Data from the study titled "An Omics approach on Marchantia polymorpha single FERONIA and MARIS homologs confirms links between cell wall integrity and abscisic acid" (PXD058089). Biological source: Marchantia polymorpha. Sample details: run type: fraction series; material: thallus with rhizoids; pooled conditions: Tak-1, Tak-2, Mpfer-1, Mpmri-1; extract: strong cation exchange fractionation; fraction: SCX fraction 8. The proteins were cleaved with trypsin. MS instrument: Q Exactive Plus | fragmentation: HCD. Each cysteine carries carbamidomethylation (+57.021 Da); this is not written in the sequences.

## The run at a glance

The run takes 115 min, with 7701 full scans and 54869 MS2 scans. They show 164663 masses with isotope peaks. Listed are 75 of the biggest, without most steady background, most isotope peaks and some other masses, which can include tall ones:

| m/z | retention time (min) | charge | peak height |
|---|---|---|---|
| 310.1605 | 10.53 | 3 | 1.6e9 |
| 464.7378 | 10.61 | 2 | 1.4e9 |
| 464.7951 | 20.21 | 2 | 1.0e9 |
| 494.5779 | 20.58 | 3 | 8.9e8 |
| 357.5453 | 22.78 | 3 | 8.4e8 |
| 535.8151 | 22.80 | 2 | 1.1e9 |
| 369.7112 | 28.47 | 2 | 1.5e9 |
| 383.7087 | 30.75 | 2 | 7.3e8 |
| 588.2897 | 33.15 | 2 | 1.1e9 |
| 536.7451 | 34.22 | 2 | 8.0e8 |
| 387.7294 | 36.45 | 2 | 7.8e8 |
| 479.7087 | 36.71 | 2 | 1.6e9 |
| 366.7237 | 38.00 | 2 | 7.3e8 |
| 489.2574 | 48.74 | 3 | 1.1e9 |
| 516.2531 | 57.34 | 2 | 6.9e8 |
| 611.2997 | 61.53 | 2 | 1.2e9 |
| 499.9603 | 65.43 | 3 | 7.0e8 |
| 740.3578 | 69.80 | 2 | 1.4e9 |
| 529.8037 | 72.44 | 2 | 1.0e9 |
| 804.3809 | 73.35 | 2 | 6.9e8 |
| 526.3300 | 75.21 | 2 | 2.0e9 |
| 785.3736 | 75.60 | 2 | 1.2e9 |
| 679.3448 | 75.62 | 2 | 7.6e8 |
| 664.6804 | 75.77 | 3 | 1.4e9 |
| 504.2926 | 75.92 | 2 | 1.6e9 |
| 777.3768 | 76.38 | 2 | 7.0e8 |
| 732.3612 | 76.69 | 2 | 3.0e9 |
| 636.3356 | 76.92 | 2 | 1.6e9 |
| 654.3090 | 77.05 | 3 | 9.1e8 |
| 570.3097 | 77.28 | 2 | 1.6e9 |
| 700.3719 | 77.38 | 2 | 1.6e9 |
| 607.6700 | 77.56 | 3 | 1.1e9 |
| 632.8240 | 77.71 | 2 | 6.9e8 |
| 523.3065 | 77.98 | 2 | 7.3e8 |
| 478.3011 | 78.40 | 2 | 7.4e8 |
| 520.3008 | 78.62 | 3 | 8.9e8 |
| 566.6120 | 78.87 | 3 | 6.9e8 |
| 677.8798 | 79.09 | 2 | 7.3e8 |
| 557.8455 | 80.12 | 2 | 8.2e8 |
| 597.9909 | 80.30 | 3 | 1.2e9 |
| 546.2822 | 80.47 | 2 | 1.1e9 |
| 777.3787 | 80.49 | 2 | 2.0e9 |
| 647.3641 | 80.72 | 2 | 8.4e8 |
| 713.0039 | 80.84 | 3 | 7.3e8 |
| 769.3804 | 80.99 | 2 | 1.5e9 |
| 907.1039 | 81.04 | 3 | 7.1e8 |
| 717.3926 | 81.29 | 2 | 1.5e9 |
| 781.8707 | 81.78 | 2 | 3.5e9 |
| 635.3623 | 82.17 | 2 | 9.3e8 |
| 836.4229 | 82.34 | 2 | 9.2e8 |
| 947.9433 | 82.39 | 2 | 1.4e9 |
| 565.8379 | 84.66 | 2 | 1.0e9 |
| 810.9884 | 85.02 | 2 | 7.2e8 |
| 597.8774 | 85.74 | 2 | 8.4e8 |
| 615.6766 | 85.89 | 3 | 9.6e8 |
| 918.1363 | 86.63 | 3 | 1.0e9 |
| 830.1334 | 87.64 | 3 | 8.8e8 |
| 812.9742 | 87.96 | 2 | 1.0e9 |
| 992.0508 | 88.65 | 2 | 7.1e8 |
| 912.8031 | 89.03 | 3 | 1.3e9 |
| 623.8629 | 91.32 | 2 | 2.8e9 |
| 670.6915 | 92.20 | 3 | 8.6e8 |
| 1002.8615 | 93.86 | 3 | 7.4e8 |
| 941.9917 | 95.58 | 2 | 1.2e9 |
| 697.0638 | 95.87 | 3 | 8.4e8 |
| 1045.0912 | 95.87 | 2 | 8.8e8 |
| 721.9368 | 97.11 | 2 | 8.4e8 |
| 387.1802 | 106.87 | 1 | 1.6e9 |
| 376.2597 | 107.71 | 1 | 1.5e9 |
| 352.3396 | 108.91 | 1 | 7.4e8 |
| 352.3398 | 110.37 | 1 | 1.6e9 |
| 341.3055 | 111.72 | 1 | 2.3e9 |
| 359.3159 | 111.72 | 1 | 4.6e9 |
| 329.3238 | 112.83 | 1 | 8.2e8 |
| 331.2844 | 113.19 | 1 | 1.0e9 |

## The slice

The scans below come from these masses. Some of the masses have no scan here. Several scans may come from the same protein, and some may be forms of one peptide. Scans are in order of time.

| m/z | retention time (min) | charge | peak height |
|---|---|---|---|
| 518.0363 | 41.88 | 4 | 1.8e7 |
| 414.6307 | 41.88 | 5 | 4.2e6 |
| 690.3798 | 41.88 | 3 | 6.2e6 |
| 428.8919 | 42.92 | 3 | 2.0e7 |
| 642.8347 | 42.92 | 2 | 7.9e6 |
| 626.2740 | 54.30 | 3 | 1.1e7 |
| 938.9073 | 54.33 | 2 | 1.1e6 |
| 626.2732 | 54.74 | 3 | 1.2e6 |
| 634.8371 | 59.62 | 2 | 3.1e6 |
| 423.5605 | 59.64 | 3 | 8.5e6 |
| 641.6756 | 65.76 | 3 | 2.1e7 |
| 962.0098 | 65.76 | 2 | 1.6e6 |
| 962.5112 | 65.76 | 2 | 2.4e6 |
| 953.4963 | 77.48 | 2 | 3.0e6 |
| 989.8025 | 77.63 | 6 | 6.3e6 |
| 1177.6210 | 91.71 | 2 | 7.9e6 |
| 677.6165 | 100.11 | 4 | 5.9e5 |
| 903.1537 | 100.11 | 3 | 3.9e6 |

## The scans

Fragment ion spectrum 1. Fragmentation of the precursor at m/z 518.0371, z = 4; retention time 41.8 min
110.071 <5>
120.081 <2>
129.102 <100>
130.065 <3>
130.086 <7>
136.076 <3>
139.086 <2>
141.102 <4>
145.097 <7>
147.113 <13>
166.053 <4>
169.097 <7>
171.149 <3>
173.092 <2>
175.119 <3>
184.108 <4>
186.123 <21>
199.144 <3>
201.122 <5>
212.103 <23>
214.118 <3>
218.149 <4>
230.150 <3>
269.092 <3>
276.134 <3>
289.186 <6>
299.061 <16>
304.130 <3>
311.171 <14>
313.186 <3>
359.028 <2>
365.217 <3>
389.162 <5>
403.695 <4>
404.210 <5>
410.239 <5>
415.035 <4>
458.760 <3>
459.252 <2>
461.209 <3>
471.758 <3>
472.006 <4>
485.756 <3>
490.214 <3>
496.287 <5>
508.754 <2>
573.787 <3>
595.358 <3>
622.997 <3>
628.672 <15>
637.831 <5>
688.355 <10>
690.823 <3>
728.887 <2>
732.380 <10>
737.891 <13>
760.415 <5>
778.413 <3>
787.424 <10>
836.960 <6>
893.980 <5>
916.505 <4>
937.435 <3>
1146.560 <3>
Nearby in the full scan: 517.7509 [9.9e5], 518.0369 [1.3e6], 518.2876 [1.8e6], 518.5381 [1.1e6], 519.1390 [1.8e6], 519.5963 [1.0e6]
Candidate: GKPNVVVTKDDGVDKLDAAK - confident, 99%
From: Uncharacterized protein (AXG93_2912s1090, A0A176WFX6)
What each peak is:
  129.102 y1-H2O
  130.086 y1-NH3
  145.097 y3++
  147.113 y1
  169.097 b2-NH3
  186.123 b2
  201.122 y2-NH3
  218.149 y2
  289.186 y3
  311.171 int. PNV
  313.186 int. NVV
  404.210 y4
  410.239 int. PNVV
  458.760 y9++
  471.758 y18++++
  472.006 y18++++ iso1
  496.287 b5
  573.787 y11++
  595.358 b6
  628.672 y18+++
  637.831 y12++
  688.355 y13++
  728.887 y14-H2O++
  737.891 y14++
  760.415 y7
  778.413 y15-H2O++
  787.424 y15++
  836.960 y16++
  893.980 y17++
  916.505 y9
  1146.560 y11

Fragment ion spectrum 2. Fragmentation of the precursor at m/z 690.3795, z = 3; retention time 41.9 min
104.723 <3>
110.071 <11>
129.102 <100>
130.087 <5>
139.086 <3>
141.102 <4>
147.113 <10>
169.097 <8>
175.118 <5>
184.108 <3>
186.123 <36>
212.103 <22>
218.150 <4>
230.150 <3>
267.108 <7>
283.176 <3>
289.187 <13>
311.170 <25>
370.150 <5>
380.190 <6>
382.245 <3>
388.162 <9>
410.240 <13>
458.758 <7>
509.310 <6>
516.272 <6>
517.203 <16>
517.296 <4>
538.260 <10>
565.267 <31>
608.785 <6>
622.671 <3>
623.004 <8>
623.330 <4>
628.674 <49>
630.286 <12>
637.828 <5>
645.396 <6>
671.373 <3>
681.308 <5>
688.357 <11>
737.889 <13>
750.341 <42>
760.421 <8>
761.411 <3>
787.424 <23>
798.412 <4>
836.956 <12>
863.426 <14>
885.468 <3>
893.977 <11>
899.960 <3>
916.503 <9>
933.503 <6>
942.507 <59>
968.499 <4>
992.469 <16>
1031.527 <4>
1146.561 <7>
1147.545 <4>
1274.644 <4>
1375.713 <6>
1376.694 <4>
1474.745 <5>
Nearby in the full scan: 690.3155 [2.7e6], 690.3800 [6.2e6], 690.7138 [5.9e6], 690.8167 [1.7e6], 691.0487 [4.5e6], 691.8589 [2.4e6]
Same neutral mass as scan 1, at another charge and at about the same time. Recurring here: scan 1's y11, y12++, y13++, y14++, y15++, y16++, y17++ and y18+++.
Candidate: GKPNVVVTKDDGVDKLDAAK - confident, 99%
From: Uncharacterized protein (AXG93_2912s1090, A0A176WFX6)
What each peak is:
  129.102 y1-H2O
  130.087 y1-NH3
  147.113 y1
  169.097 b2-NH3
  184.108 int. PN-CO
  186.123 b2
  212.103 int. PN
  218.150 y2
  230.150 int. TK
  283.176 b3
  289.187 y3
  311.170 int. PNV
  380.190 b4-NH3
  410.240 int. PNVV
  458.758 y9++
  509.310 int. PNVVV
  516.272 y10++
  517.296 y5
  565.267 y11-NH3++
  628.674 y18+++
  637.828 y12++
  645.396 y6
  671.373 y19+++
  688.357 y13++
  737.889 y14++
  760.421 y7
  787.424 y15++
  836.956 y16++
  885.468 y17-NH3++
  893.977 y17++
  916.503 y9
  933.503 y18-H2O++
  942.507 y18++
  1031.527 y10
  1146.561 y11
  1274.644 y12
  1375.713 y13
Probable second peptide in the scan: YSHEIPDAYER, charge 2, m/z 690.32; its peaks: y1 175.118, b3 388.162, b4 517.203, y4 538.260, b5 630.286, y6 750.341, y7 863.426, y8 992.469

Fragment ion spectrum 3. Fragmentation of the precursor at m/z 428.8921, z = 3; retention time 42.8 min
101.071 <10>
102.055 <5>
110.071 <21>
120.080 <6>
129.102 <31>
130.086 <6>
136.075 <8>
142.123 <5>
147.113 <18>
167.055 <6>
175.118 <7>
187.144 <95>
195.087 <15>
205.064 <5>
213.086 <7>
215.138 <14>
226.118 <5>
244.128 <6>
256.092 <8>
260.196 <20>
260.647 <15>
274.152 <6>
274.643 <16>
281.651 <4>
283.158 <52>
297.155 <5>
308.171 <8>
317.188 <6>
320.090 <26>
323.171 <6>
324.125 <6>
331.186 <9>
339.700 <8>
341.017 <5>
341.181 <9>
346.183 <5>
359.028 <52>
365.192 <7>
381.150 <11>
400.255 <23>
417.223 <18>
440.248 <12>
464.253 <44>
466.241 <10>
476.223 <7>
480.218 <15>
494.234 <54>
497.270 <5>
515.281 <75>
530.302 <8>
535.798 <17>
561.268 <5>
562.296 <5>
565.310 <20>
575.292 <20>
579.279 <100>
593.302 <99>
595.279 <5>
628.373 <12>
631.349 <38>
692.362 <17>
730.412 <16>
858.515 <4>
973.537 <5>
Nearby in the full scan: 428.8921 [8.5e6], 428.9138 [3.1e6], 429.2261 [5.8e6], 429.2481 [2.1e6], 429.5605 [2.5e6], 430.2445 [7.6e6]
Candidate: LGHGEVLDGM[+15.9949]IK - confident, 99%
From: Uncharacterized protein (AXG93_2912s1090, A0A176WFX6)
What each peak is:
  102.055 imm(E)
  110.071 imm(H)
  129.102 y1-H2O
  130.086 y1-NH3
  147.113 y1
  260.196 y2
  297.155 b6++
  308.171 b3
  320.090 int. DGM[+15.9949]
  365.192 b4
  381.150 int. GHGE
  400.255 y4-CH4SO
  464.253 y4
  466.241 a5
  476.223 b5-H2O
  494.234 b5
  515.281 y5-CH4SO
  561.268 y5-H2O
  565.310 a6
  575.292 b6-H2O
  579.279 y5
  593.302 b6
  692.362 y6

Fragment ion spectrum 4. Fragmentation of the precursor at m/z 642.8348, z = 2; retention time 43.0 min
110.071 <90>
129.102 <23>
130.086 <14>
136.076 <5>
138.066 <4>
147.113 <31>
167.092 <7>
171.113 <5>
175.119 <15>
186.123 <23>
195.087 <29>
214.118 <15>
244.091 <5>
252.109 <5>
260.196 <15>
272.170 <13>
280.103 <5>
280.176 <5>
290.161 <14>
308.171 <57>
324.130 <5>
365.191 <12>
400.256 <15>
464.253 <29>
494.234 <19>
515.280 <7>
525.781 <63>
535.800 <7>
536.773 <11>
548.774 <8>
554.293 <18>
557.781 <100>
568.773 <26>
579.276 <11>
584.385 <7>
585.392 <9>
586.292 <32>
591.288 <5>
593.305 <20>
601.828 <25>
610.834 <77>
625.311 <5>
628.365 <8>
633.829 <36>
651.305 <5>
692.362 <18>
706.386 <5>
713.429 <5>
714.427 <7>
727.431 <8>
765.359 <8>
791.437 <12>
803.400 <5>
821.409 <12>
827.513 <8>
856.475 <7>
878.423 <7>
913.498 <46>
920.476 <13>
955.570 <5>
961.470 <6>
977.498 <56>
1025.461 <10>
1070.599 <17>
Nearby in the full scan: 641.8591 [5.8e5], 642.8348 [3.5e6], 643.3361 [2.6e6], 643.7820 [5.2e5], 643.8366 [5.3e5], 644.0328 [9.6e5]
The same neutral mass as scan 3, in a different charge state and at about the same time. The peaks in common include scan 3's b4, b5, b6, y1, y2, y4, y5 and y6.
Candidate: LGHGEVLDGM[+15.9949]IK - confident, 99%
From: Uncharacterized protein (AXG93_2912s1090, A0A176WFX6)
What each peak is:
  110.071 imm(H)
  129.102 y1-H2O
  130.086 y1-NH3
  147.113 y1
  167.092 int. GH-CO
  171.113 b2
  195.087 int. GH
  252.109 int. GHG
  260.196 y2
  280.176 a3
  290.161 b3-H2O
  308.171 b3
  324.130 int. HGE
  365.191 b4
  400.256 y4-CH4SO
  464.253 y4
  494.234 b5
  515.280 y5-CH4SO
  525.781 y10-CH4SO++
  548.774 y10-H2O++
  554.293 y11-CH4SO++
  557.781 y10++
  579.276 y5
  586.292 y11++
  593.305 b6
  610.834 p-CH4SO++
  628.365 y6-CH4SO
  633.829 p-H2O++
  692.362 y6
  706.386 b7
  727.431 y7-CH4SO
  791.437 y7
  803.400 b8-H2O
  821.409 b8
  856.475 y8-CH4SO
  878.423 b9
  913.498 y9-CH4SO
  920.476 y8
  961.470 b10-CH4SO
  977.498 y9
  1025.461 b10

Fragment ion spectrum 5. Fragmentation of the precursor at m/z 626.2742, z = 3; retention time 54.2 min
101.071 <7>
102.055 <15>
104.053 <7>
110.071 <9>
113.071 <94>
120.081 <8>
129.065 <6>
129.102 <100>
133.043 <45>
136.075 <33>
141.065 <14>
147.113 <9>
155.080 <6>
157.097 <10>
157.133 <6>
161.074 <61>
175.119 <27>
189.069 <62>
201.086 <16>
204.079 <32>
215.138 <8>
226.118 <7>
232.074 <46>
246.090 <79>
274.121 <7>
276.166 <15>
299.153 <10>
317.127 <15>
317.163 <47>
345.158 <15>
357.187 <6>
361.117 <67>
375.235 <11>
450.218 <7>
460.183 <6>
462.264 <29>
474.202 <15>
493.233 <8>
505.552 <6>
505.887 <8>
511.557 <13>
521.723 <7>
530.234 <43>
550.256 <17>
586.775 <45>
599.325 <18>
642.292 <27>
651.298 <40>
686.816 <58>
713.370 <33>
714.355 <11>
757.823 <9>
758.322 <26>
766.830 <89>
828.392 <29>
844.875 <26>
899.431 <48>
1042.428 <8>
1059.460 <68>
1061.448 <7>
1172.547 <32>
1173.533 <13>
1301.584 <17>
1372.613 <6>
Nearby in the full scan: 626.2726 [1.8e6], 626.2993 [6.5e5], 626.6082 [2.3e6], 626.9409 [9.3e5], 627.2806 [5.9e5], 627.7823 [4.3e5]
Candidate: GMGVCAELCADNHSVTR - confident, 99%
From: Uncharacterized protein (AXG93_2912s1090, A0A176WFX6)
What each peak is:
  102.055 imm(E)
  104.053 imm(M)
  110.071 imm(H)
  129.102 int. GV-CO
  133.043 imm(C(cam))
  157.097 int. GV
  161.074 a2
  175.119 y1
  189.069 b2
  201.086 int. AE
  204.079 int. CA-CO
  232.074 int. CA
  246.090 b3
  274.121 int. LC
  276.166 y2
  317.127 int. GVC
  317.163 a4
  345.158 b4
  357.187 y6++
  361.117 int. CAE
  375.235 y3
  450.218 y8++
  460.183 int. VCAE
  462.264 y4
  474.202 int. CAEL
  521.723 y9-NH3++
  530.234 y9++
  586.775 y10++
  599.325 y5
  642.292 y11-H2O++
  651.298 y11++
  686.816 y12++
  713.370 y6
  757.823 y13-H2O++
  758.322 y13-NH3++
  766.830 y13++
  828.392 y7
  844.875 y15++
  899.431 y8
  1042.428 y9-NH3
  1059.460 y9
  1172.547 y10
  1301.584 y11
  1372.613 y12

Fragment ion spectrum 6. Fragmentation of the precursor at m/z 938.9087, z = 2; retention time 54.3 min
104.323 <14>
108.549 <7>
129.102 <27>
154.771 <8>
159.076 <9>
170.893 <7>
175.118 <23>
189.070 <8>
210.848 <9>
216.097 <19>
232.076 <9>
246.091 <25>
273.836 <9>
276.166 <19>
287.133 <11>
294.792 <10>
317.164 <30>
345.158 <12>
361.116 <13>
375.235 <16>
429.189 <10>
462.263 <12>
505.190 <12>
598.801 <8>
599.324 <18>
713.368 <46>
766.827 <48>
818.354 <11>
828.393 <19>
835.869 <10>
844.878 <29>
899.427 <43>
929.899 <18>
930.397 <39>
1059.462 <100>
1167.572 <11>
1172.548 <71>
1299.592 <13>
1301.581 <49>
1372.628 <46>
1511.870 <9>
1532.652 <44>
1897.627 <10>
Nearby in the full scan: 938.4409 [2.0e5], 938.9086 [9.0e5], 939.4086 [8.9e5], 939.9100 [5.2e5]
The same neutral mass as scan 5, at another charge and at about the same time. The peaks in common include scan 5's y7, y8, y9, y10, y11, y12, y13++ and y15++.
Candidate: GMGVCAELCADNHSVTR - confident, 99%
From: Uncharacterized protein (AXG93_2912s1090, A0A176WFX6)
What each peak is:
  175.118 y1
  189.070 b2
  232.076 int. CA
  246.091 b3
  276.166 y2
  317.164 a4
  345.158 b4
  361.116 int. CAE
  375.235 y3
  462.263 y4
  505.190 b5
  599.324 y5
  713.368 y6
  766.827 y13++
  818.354 b8
  828.393 y7
  835.869 y15-H2O++
  844.878 y15++
  899.427 y8
  929.899 p-H2O++
  930.397 p-NH3++
  1059.462 y9
  1172.548 y10
  1301.581 y11
  1372.628 y12
  1532.652 y13

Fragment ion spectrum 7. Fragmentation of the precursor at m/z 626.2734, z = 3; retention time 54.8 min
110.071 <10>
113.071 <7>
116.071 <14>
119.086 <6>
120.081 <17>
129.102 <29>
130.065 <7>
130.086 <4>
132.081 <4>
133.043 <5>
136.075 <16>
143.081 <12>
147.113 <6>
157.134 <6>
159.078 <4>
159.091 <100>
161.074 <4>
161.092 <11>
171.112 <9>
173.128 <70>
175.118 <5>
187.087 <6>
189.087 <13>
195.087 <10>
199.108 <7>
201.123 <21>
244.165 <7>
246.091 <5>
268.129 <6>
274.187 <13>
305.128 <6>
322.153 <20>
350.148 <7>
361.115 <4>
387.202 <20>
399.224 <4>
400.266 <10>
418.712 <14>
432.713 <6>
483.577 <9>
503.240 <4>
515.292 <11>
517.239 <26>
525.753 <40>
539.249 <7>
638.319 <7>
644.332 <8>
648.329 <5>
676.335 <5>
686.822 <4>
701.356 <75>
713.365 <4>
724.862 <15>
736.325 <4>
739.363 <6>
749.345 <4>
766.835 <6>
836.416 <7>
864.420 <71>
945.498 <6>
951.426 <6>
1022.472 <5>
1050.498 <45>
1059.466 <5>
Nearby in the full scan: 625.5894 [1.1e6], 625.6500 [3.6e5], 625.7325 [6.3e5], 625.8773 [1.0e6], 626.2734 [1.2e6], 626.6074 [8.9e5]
The same precursor as scan 5. Shared peaks include scan 5's b3, y1, y6, y9, y12++ and y13++.
Candidate: GMGVCAELCADNHSVTR - fairly confident, 90%
From: Uncharacterized protein (AXG93_2912s1090, A0A176WFX6)
What each peak is:
  110.071 imm(H)
  133.043 imm(C(cam))
  161.074 a2
  175.118 y1
  246.091 b3
  686.822 y12++
  713.365 y6
  766.835 y13++
  1059.466 y9

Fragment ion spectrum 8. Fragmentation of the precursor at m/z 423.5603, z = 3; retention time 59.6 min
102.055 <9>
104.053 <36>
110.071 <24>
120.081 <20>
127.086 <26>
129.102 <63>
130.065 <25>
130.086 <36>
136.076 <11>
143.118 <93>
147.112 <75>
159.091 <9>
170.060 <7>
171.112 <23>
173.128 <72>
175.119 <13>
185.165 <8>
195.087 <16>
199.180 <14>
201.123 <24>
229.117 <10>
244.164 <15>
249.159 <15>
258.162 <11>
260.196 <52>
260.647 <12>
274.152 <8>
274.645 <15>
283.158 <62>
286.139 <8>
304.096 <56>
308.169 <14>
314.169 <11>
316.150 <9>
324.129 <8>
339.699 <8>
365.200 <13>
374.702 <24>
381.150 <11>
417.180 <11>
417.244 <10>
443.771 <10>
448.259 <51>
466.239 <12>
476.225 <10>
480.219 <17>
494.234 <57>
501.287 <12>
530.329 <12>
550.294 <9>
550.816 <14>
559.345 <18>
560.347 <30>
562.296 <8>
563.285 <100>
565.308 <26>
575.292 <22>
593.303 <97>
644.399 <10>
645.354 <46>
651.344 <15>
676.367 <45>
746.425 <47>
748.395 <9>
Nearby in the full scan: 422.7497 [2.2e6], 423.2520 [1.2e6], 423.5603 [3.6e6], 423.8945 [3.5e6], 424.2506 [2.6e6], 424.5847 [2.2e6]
Relative to scan 3, this peptide measures about 16.00 Da lighter. Shared peaks include that scan's b3, b5, b6, y1 and y2. Moved by the same mass: that scan's y4 to 448.259, y5 to 563.285, y6 to 676.367.
Candidate: LGHGEVLDGMIK - confident, 99%
From: Uncharacterized protein (AXG93_2912s1090, A0A176WFX6)
What each peak is:
  102.055 imm(E)
  104.053 imm(M)
  110.071 imm(H)
  129.102 y1-H2O
  130.086 y1-NH3
  143.118 a2
  147.112 y1
  171.112 b2
  195.087 int. GH
  201.123 int. EV-CO
  229.117 int. EV
  260.196 y2
  286.139 int. GEV
  304.096 int. DGM
  308.169 b3
  324.129 int. HGE
  381.150 int. GHGE
  417.180 int. LDGM
  448.259 y4
  466.239 a5
  476.225 b5-H2O
  494.234 b5
  563.285 y5
  565.308 a6
  575.292 b6-H2O
  593.303 b6
  676.367 y6

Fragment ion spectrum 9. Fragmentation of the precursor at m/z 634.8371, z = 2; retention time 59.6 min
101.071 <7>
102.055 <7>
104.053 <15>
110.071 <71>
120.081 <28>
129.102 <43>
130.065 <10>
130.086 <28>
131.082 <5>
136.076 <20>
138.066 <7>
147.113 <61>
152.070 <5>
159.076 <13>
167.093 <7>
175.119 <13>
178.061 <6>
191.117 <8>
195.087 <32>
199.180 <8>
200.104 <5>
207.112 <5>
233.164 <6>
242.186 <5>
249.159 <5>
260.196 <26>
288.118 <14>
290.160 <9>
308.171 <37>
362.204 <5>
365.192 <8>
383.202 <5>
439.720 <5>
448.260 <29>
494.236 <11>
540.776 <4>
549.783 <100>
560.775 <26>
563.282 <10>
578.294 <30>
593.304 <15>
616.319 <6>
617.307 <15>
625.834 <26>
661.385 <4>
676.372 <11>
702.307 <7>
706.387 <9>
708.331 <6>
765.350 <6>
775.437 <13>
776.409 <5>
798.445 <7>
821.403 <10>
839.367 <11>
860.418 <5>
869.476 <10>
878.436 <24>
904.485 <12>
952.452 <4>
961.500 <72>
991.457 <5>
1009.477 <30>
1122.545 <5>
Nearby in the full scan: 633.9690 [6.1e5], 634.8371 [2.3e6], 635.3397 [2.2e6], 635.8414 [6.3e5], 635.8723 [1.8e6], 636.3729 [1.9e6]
The same neutral mass as scan 8, at another charge and at about the same time. The peaks in common include that scan's b3, b5, b6, y1, y2, y4, y5 and y6.
Candidate: LGHGEVLDGMIK - confident, 99%
From: Uncharacterized protein (AXG93_2912s1090, A0A176WFX6)
What each peak is:
  102.055 imm(E)
  104.053 imm(M)
  110.071 imm(H)
  129.102 y1-H2O
  130.086 y1-NH3
  147.113 y1
  167.093 int. GH-CO
  195.087 int. GH
  242.186 y2-H2O
  260.196 y2
  290.160 b3-H2O
  308.171 b3
  365.192 b4
  439.720 b9++
  448.260 y4
  494.236 b5
  540.776 y10-H2O++
  549.783 y10++
  563.282 y5
  578.294 y11++
  593.304 b6
  625.834 p-H2O++
  676.372 y6
  706.387 b7
  775.437 y7
  821.403 b8
  860.418 b9-H2O
  878.436 b9
  904.485 y8
  961.500 y9
  991.457 b10-H2O
  1009.477 b10
  1122.545 b11

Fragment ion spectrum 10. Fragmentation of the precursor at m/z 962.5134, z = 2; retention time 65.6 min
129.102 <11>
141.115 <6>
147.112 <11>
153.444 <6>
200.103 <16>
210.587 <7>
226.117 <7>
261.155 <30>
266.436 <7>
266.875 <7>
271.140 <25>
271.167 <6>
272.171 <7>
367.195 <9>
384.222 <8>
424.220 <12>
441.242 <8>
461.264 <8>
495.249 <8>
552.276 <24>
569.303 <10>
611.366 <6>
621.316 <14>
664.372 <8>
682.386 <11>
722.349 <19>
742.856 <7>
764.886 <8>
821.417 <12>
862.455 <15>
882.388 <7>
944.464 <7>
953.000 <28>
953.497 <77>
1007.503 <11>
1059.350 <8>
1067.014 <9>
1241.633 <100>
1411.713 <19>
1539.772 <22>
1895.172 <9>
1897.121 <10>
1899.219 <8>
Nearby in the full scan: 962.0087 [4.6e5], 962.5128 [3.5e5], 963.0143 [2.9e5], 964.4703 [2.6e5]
Candidate: QAALGAGLPHSVVCTTVNK picked at isotope +1 - confident, 99%
From: Uncharacterized protein (AXG93_2912s1090, A0A176WFX6)
What each peak is:
  129.102 y1-H2O
  147.112 y1
  200.103 b2
  261.155 y2
  271.140 b3
  367.195 b4-NH3
  384.222 b4
  424.220 b5-NH3
  441.242 b5
  461.264 y4
  495.249 b6-NH3
  552.276 b7-NH3
  569.303 b7
  621.316 y11++
  664.372 b8-H2O
  682.386 b8
  722.349 y6
  821.417 y7
  862.455 y17++
  953.000 p-H2O++
  953.497 p-NH3++
  1241.633 y11
  1539.772 y15

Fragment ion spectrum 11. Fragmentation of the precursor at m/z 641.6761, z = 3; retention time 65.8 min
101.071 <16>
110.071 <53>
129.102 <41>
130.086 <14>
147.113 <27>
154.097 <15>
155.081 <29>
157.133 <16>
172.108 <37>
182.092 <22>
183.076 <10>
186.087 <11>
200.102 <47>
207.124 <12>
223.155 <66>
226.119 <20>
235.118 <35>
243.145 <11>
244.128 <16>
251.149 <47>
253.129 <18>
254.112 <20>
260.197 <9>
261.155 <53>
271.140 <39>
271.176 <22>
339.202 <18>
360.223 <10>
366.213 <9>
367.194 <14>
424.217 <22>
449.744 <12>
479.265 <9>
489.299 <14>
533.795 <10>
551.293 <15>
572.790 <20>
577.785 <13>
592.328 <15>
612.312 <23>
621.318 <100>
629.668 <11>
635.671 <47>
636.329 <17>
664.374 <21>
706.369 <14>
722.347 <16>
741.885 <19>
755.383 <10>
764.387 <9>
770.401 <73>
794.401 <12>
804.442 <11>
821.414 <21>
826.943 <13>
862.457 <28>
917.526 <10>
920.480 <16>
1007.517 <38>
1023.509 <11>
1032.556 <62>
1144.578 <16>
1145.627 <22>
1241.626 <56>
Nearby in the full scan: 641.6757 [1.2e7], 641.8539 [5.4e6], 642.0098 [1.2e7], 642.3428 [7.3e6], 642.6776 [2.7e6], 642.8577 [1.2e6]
Candidate: QAALGAGLPHSVVCTTVNK - confident, 99%
From: Uncharacterized protein (AXG93_2912s1090, A0A176WFX6)
What each peak is:
  101.071 a1
  110.071 imm(H)
  129.102 y1-H2O
  130.086 y1-NH3
  147.113 y1
  172.108 a2
  182.092 b2-H2O
  183.076 b2-NH3
  186.087 int. GAG
  200.102 b2
  207.124 int. PH-CO
  235.118 int. PH
  243.145 a3
  244.128 y2-NH3
  253.129 b3-H2O
  254.112 b3-NH3
  261.155 y2
  271.140 b3
  339.202 int. AGLP
  360.223 y3
  366.213 b4-H2O
  367.194 b4-NH3
  424.217 b5-NH3
  449.744 b10-H2O++
  551.293 b7-H2O
  572.790 y10++
  592.328 b13-H2O++
  612.312 y11-H2O++
  621.318 y11++
  635.671 p-H2O+++
  664.374 b8-H2O
  706.369 y13++
  722.347 y6
  741.885 y14++
  770.401 y15++
  821.414 y7
  826.943 y16++
  862.457 y17++
  920.480 y8
  1007.517 y9
  1144.578 y10
  1241.626 y11
Probable second peptide in the scan: HIDLSIDTQIK, charge 2, m/z 641.85; its peaks: b2 251.149, y2 260.197, y4 489.299, b7 794.401, y7 804.442, y8 917.526, b9 1023.509, y9 1032.556

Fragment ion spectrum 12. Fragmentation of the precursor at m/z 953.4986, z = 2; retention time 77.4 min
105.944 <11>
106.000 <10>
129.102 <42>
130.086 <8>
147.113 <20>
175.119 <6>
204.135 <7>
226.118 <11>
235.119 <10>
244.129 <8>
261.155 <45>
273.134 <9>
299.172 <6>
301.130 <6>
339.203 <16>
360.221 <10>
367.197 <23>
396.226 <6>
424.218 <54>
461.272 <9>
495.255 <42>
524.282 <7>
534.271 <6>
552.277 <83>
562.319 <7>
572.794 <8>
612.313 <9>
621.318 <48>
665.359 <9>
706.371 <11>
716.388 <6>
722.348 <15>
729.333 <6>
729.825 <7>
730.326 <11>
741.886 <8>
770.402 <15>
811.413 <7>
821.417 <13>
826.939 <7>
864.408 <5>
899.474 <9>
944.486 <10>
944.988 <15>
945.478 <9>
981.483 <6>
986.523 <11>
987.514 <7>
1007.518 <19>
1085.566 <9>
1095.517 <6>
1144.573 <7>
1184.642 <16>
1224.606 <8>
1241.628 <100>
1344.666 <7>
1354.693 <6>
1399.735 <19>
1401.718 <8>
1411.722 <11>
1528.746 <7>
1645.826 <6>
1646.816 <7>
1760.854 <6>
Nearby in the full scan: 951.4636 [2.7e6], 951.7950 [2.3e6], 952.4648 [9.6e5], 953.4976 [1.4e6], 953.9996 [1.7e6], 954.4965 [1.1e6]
Compared with scan 11, the neutral mass is about 17.02 Da lighter. Recurring here: that scan's y10, y10++, y11, y11++, y13++, y14++, y15++ and y16++.
Candidate: [-17.0265]-QAALGAGLPHSVVCTTVNK - confident, 99%
From: Uncharacterized protein (AXG93_2912s1090, A0A176WFX6)
What each peak is:
  129.102 y1-H2O
  130.086 y1-NH3
  147.113 y1
  226.118 a3
  235.119 int. PH
  244.129 y2-NH3
  261.155 y2
  299.172 int. LGAG
  339.203 a4
  360.221 y3
  367.197 b4
  396.226 a5
  424.218 b5
  461.272 y4
  495.255 b6
  524.282 a7
  534.271 b7-H2O
  552.277 b7
  562.319 y5
  572.794 y10++
  612.313 y11-H2O++
  621.318 y11++
  665.359 b8
  706.371 y13++
  722.348 y6
  741.886 y14++
  770.402 y15++
  821.417 y7
  826.939 y16++
  899.474 b10
  944.486 p-H2O++
  944.988 p-NH3++
  1007.518 y9
  1085.566 b12
  1144.573 y10
  1184.642 b13
  1224.606 y11-NH3
  1241.628 y11
  1344.666 b14
  1411.722 y13
  1528.746 b16-H2O
  1645.826 b17

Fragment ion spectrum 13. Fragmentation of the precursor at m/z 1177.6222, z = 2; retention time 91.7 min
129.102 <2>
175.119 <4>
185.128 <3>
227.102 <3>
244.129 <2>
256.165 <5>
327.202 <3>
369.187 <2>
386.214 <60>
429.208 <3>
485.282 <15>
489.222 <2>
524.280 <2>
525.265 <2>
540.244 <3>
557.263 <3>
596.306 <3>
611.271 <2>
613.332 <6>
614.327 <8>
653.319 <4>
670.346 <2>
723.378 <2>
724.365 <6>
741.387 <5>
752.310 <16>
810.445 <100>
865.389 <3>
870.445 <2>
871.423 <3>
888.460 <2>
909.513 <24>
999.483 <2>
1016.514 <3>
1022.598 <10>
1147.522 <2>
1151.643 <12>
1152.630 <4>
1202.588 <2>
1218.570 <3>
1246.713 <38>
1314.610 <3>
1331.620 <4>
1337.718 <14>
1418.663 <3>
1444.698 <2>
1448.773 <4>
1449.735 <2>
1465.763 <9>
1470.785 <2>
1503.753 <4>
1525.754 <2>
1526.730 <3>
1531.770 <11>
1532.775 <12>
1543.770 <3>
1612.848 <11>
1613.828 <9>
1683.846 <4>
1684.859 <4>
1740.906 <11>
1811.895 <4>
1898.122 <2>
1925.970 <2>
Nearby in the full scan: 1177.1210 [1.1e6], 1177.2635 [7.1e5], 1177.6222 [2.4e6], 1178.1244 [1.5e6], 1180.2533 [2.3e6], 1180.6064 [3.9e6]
Candidate: AIAATNAGAFQWEIVPVEVPGGR picked at isotope +1 - confident, 99%
From: Uncharacterized protein (AXG93_2912s1090, A0A176WFX6)
What each peak is:
  175.119 y1
  185.128 b2
  244.129 int. AAT
  256.165 b3
  327.202 b4
  369.187 y4-NH3
  386.214 y4
  485.282 y5
  524.280 b6-H2O
  525.265 b6-NH3
  596.306 b7-NH3
  613.332 b7
  614.327 y6
  653.319 b8-NH3
  670.346 b8
  723.378 b9-H2O
  724.365 b9-NH3
  741.387 b9
  810.445 y8
  870.445 b10-H2O
  871.423 b10-NH3
  888.460 b10
  909.513 y9
  999.483 b11-NH3
  1016.514 b11
  1022.598 y10
  1151.643 y11
  1202.588 b12
  1314.610 b13-NH3
  1337.718 y12
  1612.848 y14
  1740.906 y16
  1925.970 y18

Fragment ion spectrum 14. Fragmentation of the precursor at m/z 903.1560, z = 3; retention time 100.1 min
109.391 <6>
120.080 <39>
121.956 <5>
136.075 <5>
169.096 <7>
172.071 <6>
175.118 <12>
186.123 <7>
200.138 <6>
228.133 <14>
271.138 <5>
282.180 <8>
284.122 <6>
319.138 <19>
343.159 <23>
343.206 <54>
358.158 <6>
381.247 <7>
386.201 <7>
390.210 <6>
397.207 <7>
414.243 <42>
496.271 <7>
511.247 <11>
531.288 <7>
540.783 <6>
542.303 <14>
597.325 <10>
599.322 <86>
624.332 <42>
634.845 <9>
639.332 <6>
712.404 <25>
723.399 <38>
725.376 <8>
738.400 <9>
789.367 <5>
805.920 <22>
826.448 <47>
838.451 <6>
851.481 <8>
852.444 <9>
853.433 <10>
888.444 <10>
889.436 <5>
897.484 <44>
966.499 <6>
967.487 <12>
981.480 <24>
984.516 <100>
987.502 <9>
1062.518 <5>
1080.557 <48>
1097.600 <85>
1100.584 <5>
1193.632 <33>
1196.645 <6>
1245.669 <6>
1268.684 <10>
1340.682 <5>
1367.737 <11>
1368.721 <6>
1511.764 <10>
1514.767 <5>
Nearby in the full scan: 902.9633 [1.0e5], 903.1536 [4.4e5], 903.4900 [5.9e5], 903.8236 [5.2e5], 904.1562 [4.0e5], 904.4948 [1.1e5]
Candidate: AGVDPALVEEVIFGNVLSANLGQAPAR - confident, 99%
From: Uncharacterized protein (AXG93_2912s1090, A0A176WFX6)
What each peak is:
  120.080 imm(F)
  169.096 int. PA
  172.071 int. GN
  175.118 y1
  200.138 a3
  228.133 b3
  271.138 int. GNV
  282.180 int. PAL
  284.122 int. DPA
  319.138 int. FGN
  343.159 b4
  343.206 y3
  358.158 int. VEE
  381.247 int. PALV
  386.201 int. LSAN
  397.207 int. DPAL
  414.243 y4
  511.247 b6
  542.303 y5
  599.322 y6
  624.332 b7
  639.332 int. PALVEE
  712.404 y7
  723.399 b8
  826.448 y8
  852.444 b9
  897.484 y9
  966.499 y10-H2O
  967.487 y10-NH3
  981.480 b10
  984.516 y10
  1080.557 b11
  1097.600 y11
  1193.632 b12
  1367.737 y14
  1511.764 b15

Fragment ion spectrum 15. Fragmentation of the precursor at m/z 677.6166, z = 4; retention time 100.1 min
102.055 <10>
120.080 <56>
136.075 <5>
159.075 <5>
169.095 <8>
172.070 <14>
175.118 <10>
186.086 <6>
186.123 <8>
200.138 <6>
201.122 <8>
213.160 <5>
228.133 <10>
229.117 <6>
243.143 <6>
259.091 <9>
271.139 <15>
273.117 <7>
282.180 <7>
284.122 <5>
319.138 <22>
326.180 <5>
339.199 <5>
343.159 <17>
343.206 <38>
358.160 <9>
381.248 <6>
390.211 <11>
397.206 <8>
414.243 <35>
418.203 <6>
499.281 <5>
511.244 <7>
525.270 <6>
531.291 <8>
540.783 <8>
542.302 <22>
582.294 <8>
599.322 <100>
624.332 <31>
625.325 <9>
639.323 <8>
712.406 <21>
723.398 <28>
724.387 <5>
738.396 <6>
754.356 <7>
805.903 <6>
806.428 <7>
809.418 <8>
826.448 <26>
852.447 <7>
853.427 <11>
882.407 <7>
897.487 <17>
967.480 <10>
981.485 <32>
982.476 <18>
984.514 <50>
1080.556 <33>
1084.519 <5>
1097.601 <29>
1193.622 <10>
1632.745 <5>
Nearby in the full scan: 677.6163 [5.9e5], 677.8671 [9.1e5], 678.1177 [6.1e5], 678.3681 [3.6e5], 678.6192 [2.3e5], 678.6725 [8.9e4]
The same neutral mass as scan 14, in a different charge state and at about the same time. The peaks in common include scan 14's y4, y5, y6, y7, y8, y9, y10 and y11.
Candidate: AGVDPALVEEVIFGNVLSANLGQAPAR - confident, 99%
From: Uncharacterized protein (AXG93_2912s1090, A0A176WFX6)
What each peak is:
  102.055 imm(E)
  120.080 imm(F)
  159.075 int. SA
  169.095 int. PA
  172.070 int. GN
  175.118 y1
  186.086 int. AN
  200.138 a3
  201.122 int. LS
  213.160 int. LV
  228.133 b3
  229.117 int. VE
  259.091 int. EE
  271.139 int. GNV
  273.117 int. SAN
  282.180 int. PAL
  284.122 int. DPA
  319.138 int. FGN
  326.180 y3-NH3
  343.159 b4
  343.206 y3
  358.160 int. VEE
  381.248 int. PALV
  397.206 int. DPAL
  414.243 y4
  418.203 int. FGNV
  511.244 b6
  525.270 y5-NH3
  542.302 y5
  582.294 y6-NH3
  599.322 y6
  624.332 b7
  712.406 y7
  723.398 b8
  809.418 y8-NH3
  826.448 y8
  852.447 b9
  897.487 y9
  967.480 y10-NH3
  981.485 b10
  984.514 y10
  1080.556 b11
  1097.601 y11
  1193.622 b12

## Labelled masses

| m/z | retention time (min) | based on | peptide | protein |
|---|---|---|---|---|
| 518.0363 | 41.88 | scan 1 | GKPNVVVTKDDGVDKLDAAK | Uncharacterized protein (A0A176WFX6) |
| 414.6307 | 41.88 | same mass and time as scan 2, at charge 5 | GKPNVVVTKDDGVDKLDAAK | Uncharacterized protein (A0A176WFX6) |
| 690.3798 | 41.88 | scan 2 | GKPNVVVTKDDGVDKLDAAK | Uncharacterized protein (A0A176WFX6) |
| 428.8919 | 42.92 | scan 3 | LGHGEVLDGM[+15.9949]IK | Uncharacterized protein (A0A176WFX6) |
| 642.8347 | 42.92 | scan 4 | LGHGEVLDGM[+15.9949]IK | Uncharacterized protein (A0A176WFX6) |
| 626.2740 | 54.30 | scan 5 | GMGVCAELCADNHSVTR | Uncharacterized protein (A0A176WFX6) |
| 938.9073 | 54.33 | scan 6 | GMGVCAELCADNHSVTR | Uncharacterized protein (A0A176WFX6) |
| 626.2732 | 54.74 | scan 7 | GMGVCAELCADNHSVTR | Uncharacterized protein (A0A176WFX6) |
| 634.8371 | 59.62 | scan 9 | LGHGEVLDGMIK | Uncharacterized protein (A0A176WFX6) |
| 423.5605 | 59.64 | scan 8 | LGHGEVLDGMIK | Uncharacterized protein (A0A176WFX6) |
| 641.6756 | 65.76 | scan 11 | QAALGAGLPHSVVCTTVNK | Uncharacterized protein (A0A176WFX6) |
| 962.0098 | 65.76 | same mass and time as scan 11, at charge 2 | QAALGAGLPHSVVCTTVNK | Uncharacterized protein (A0A176WFX6) |
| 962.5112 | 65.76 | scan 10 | QAALGAGLPHSVVCTTVNK picked at isotope +1 | Uncharacterized protein (A0A176WFX6) |
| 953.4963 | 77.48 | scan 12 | [-17.0265]-QAALGAGLPHSVVCTTVNK | Uncharacterized protein (A0A176WFX6) |
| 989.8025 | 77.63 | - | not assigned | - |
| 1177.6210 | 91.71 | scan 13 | AIAATNAGAFQWEIVPVEVPGGR picked at isotope +1 | Uncharacterized protein (A0A176WFX6) |
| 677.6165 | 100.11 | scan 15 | AGVDPALVEEVIFGNVLSANLGQAPAR | Uncharacterized protein (A0A176WFX6) |
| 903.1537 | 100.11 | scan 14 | AGVDPALVEEVIFGNVLSANLGQAPAR | Uncharacterized protein (A0A176WFX6) |

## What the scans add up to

- Scans 1, 2, 3, 4, 5, 6, 7, 8, 9, 10, 11, 12, 13, 14 and 15: 6 peptides of Uncharacterized protein (AXG93_2912s1090, A0A176WFX6). These scans cover residues 91-136, 184-195, 206-222 and 236-278 of its 451 residues.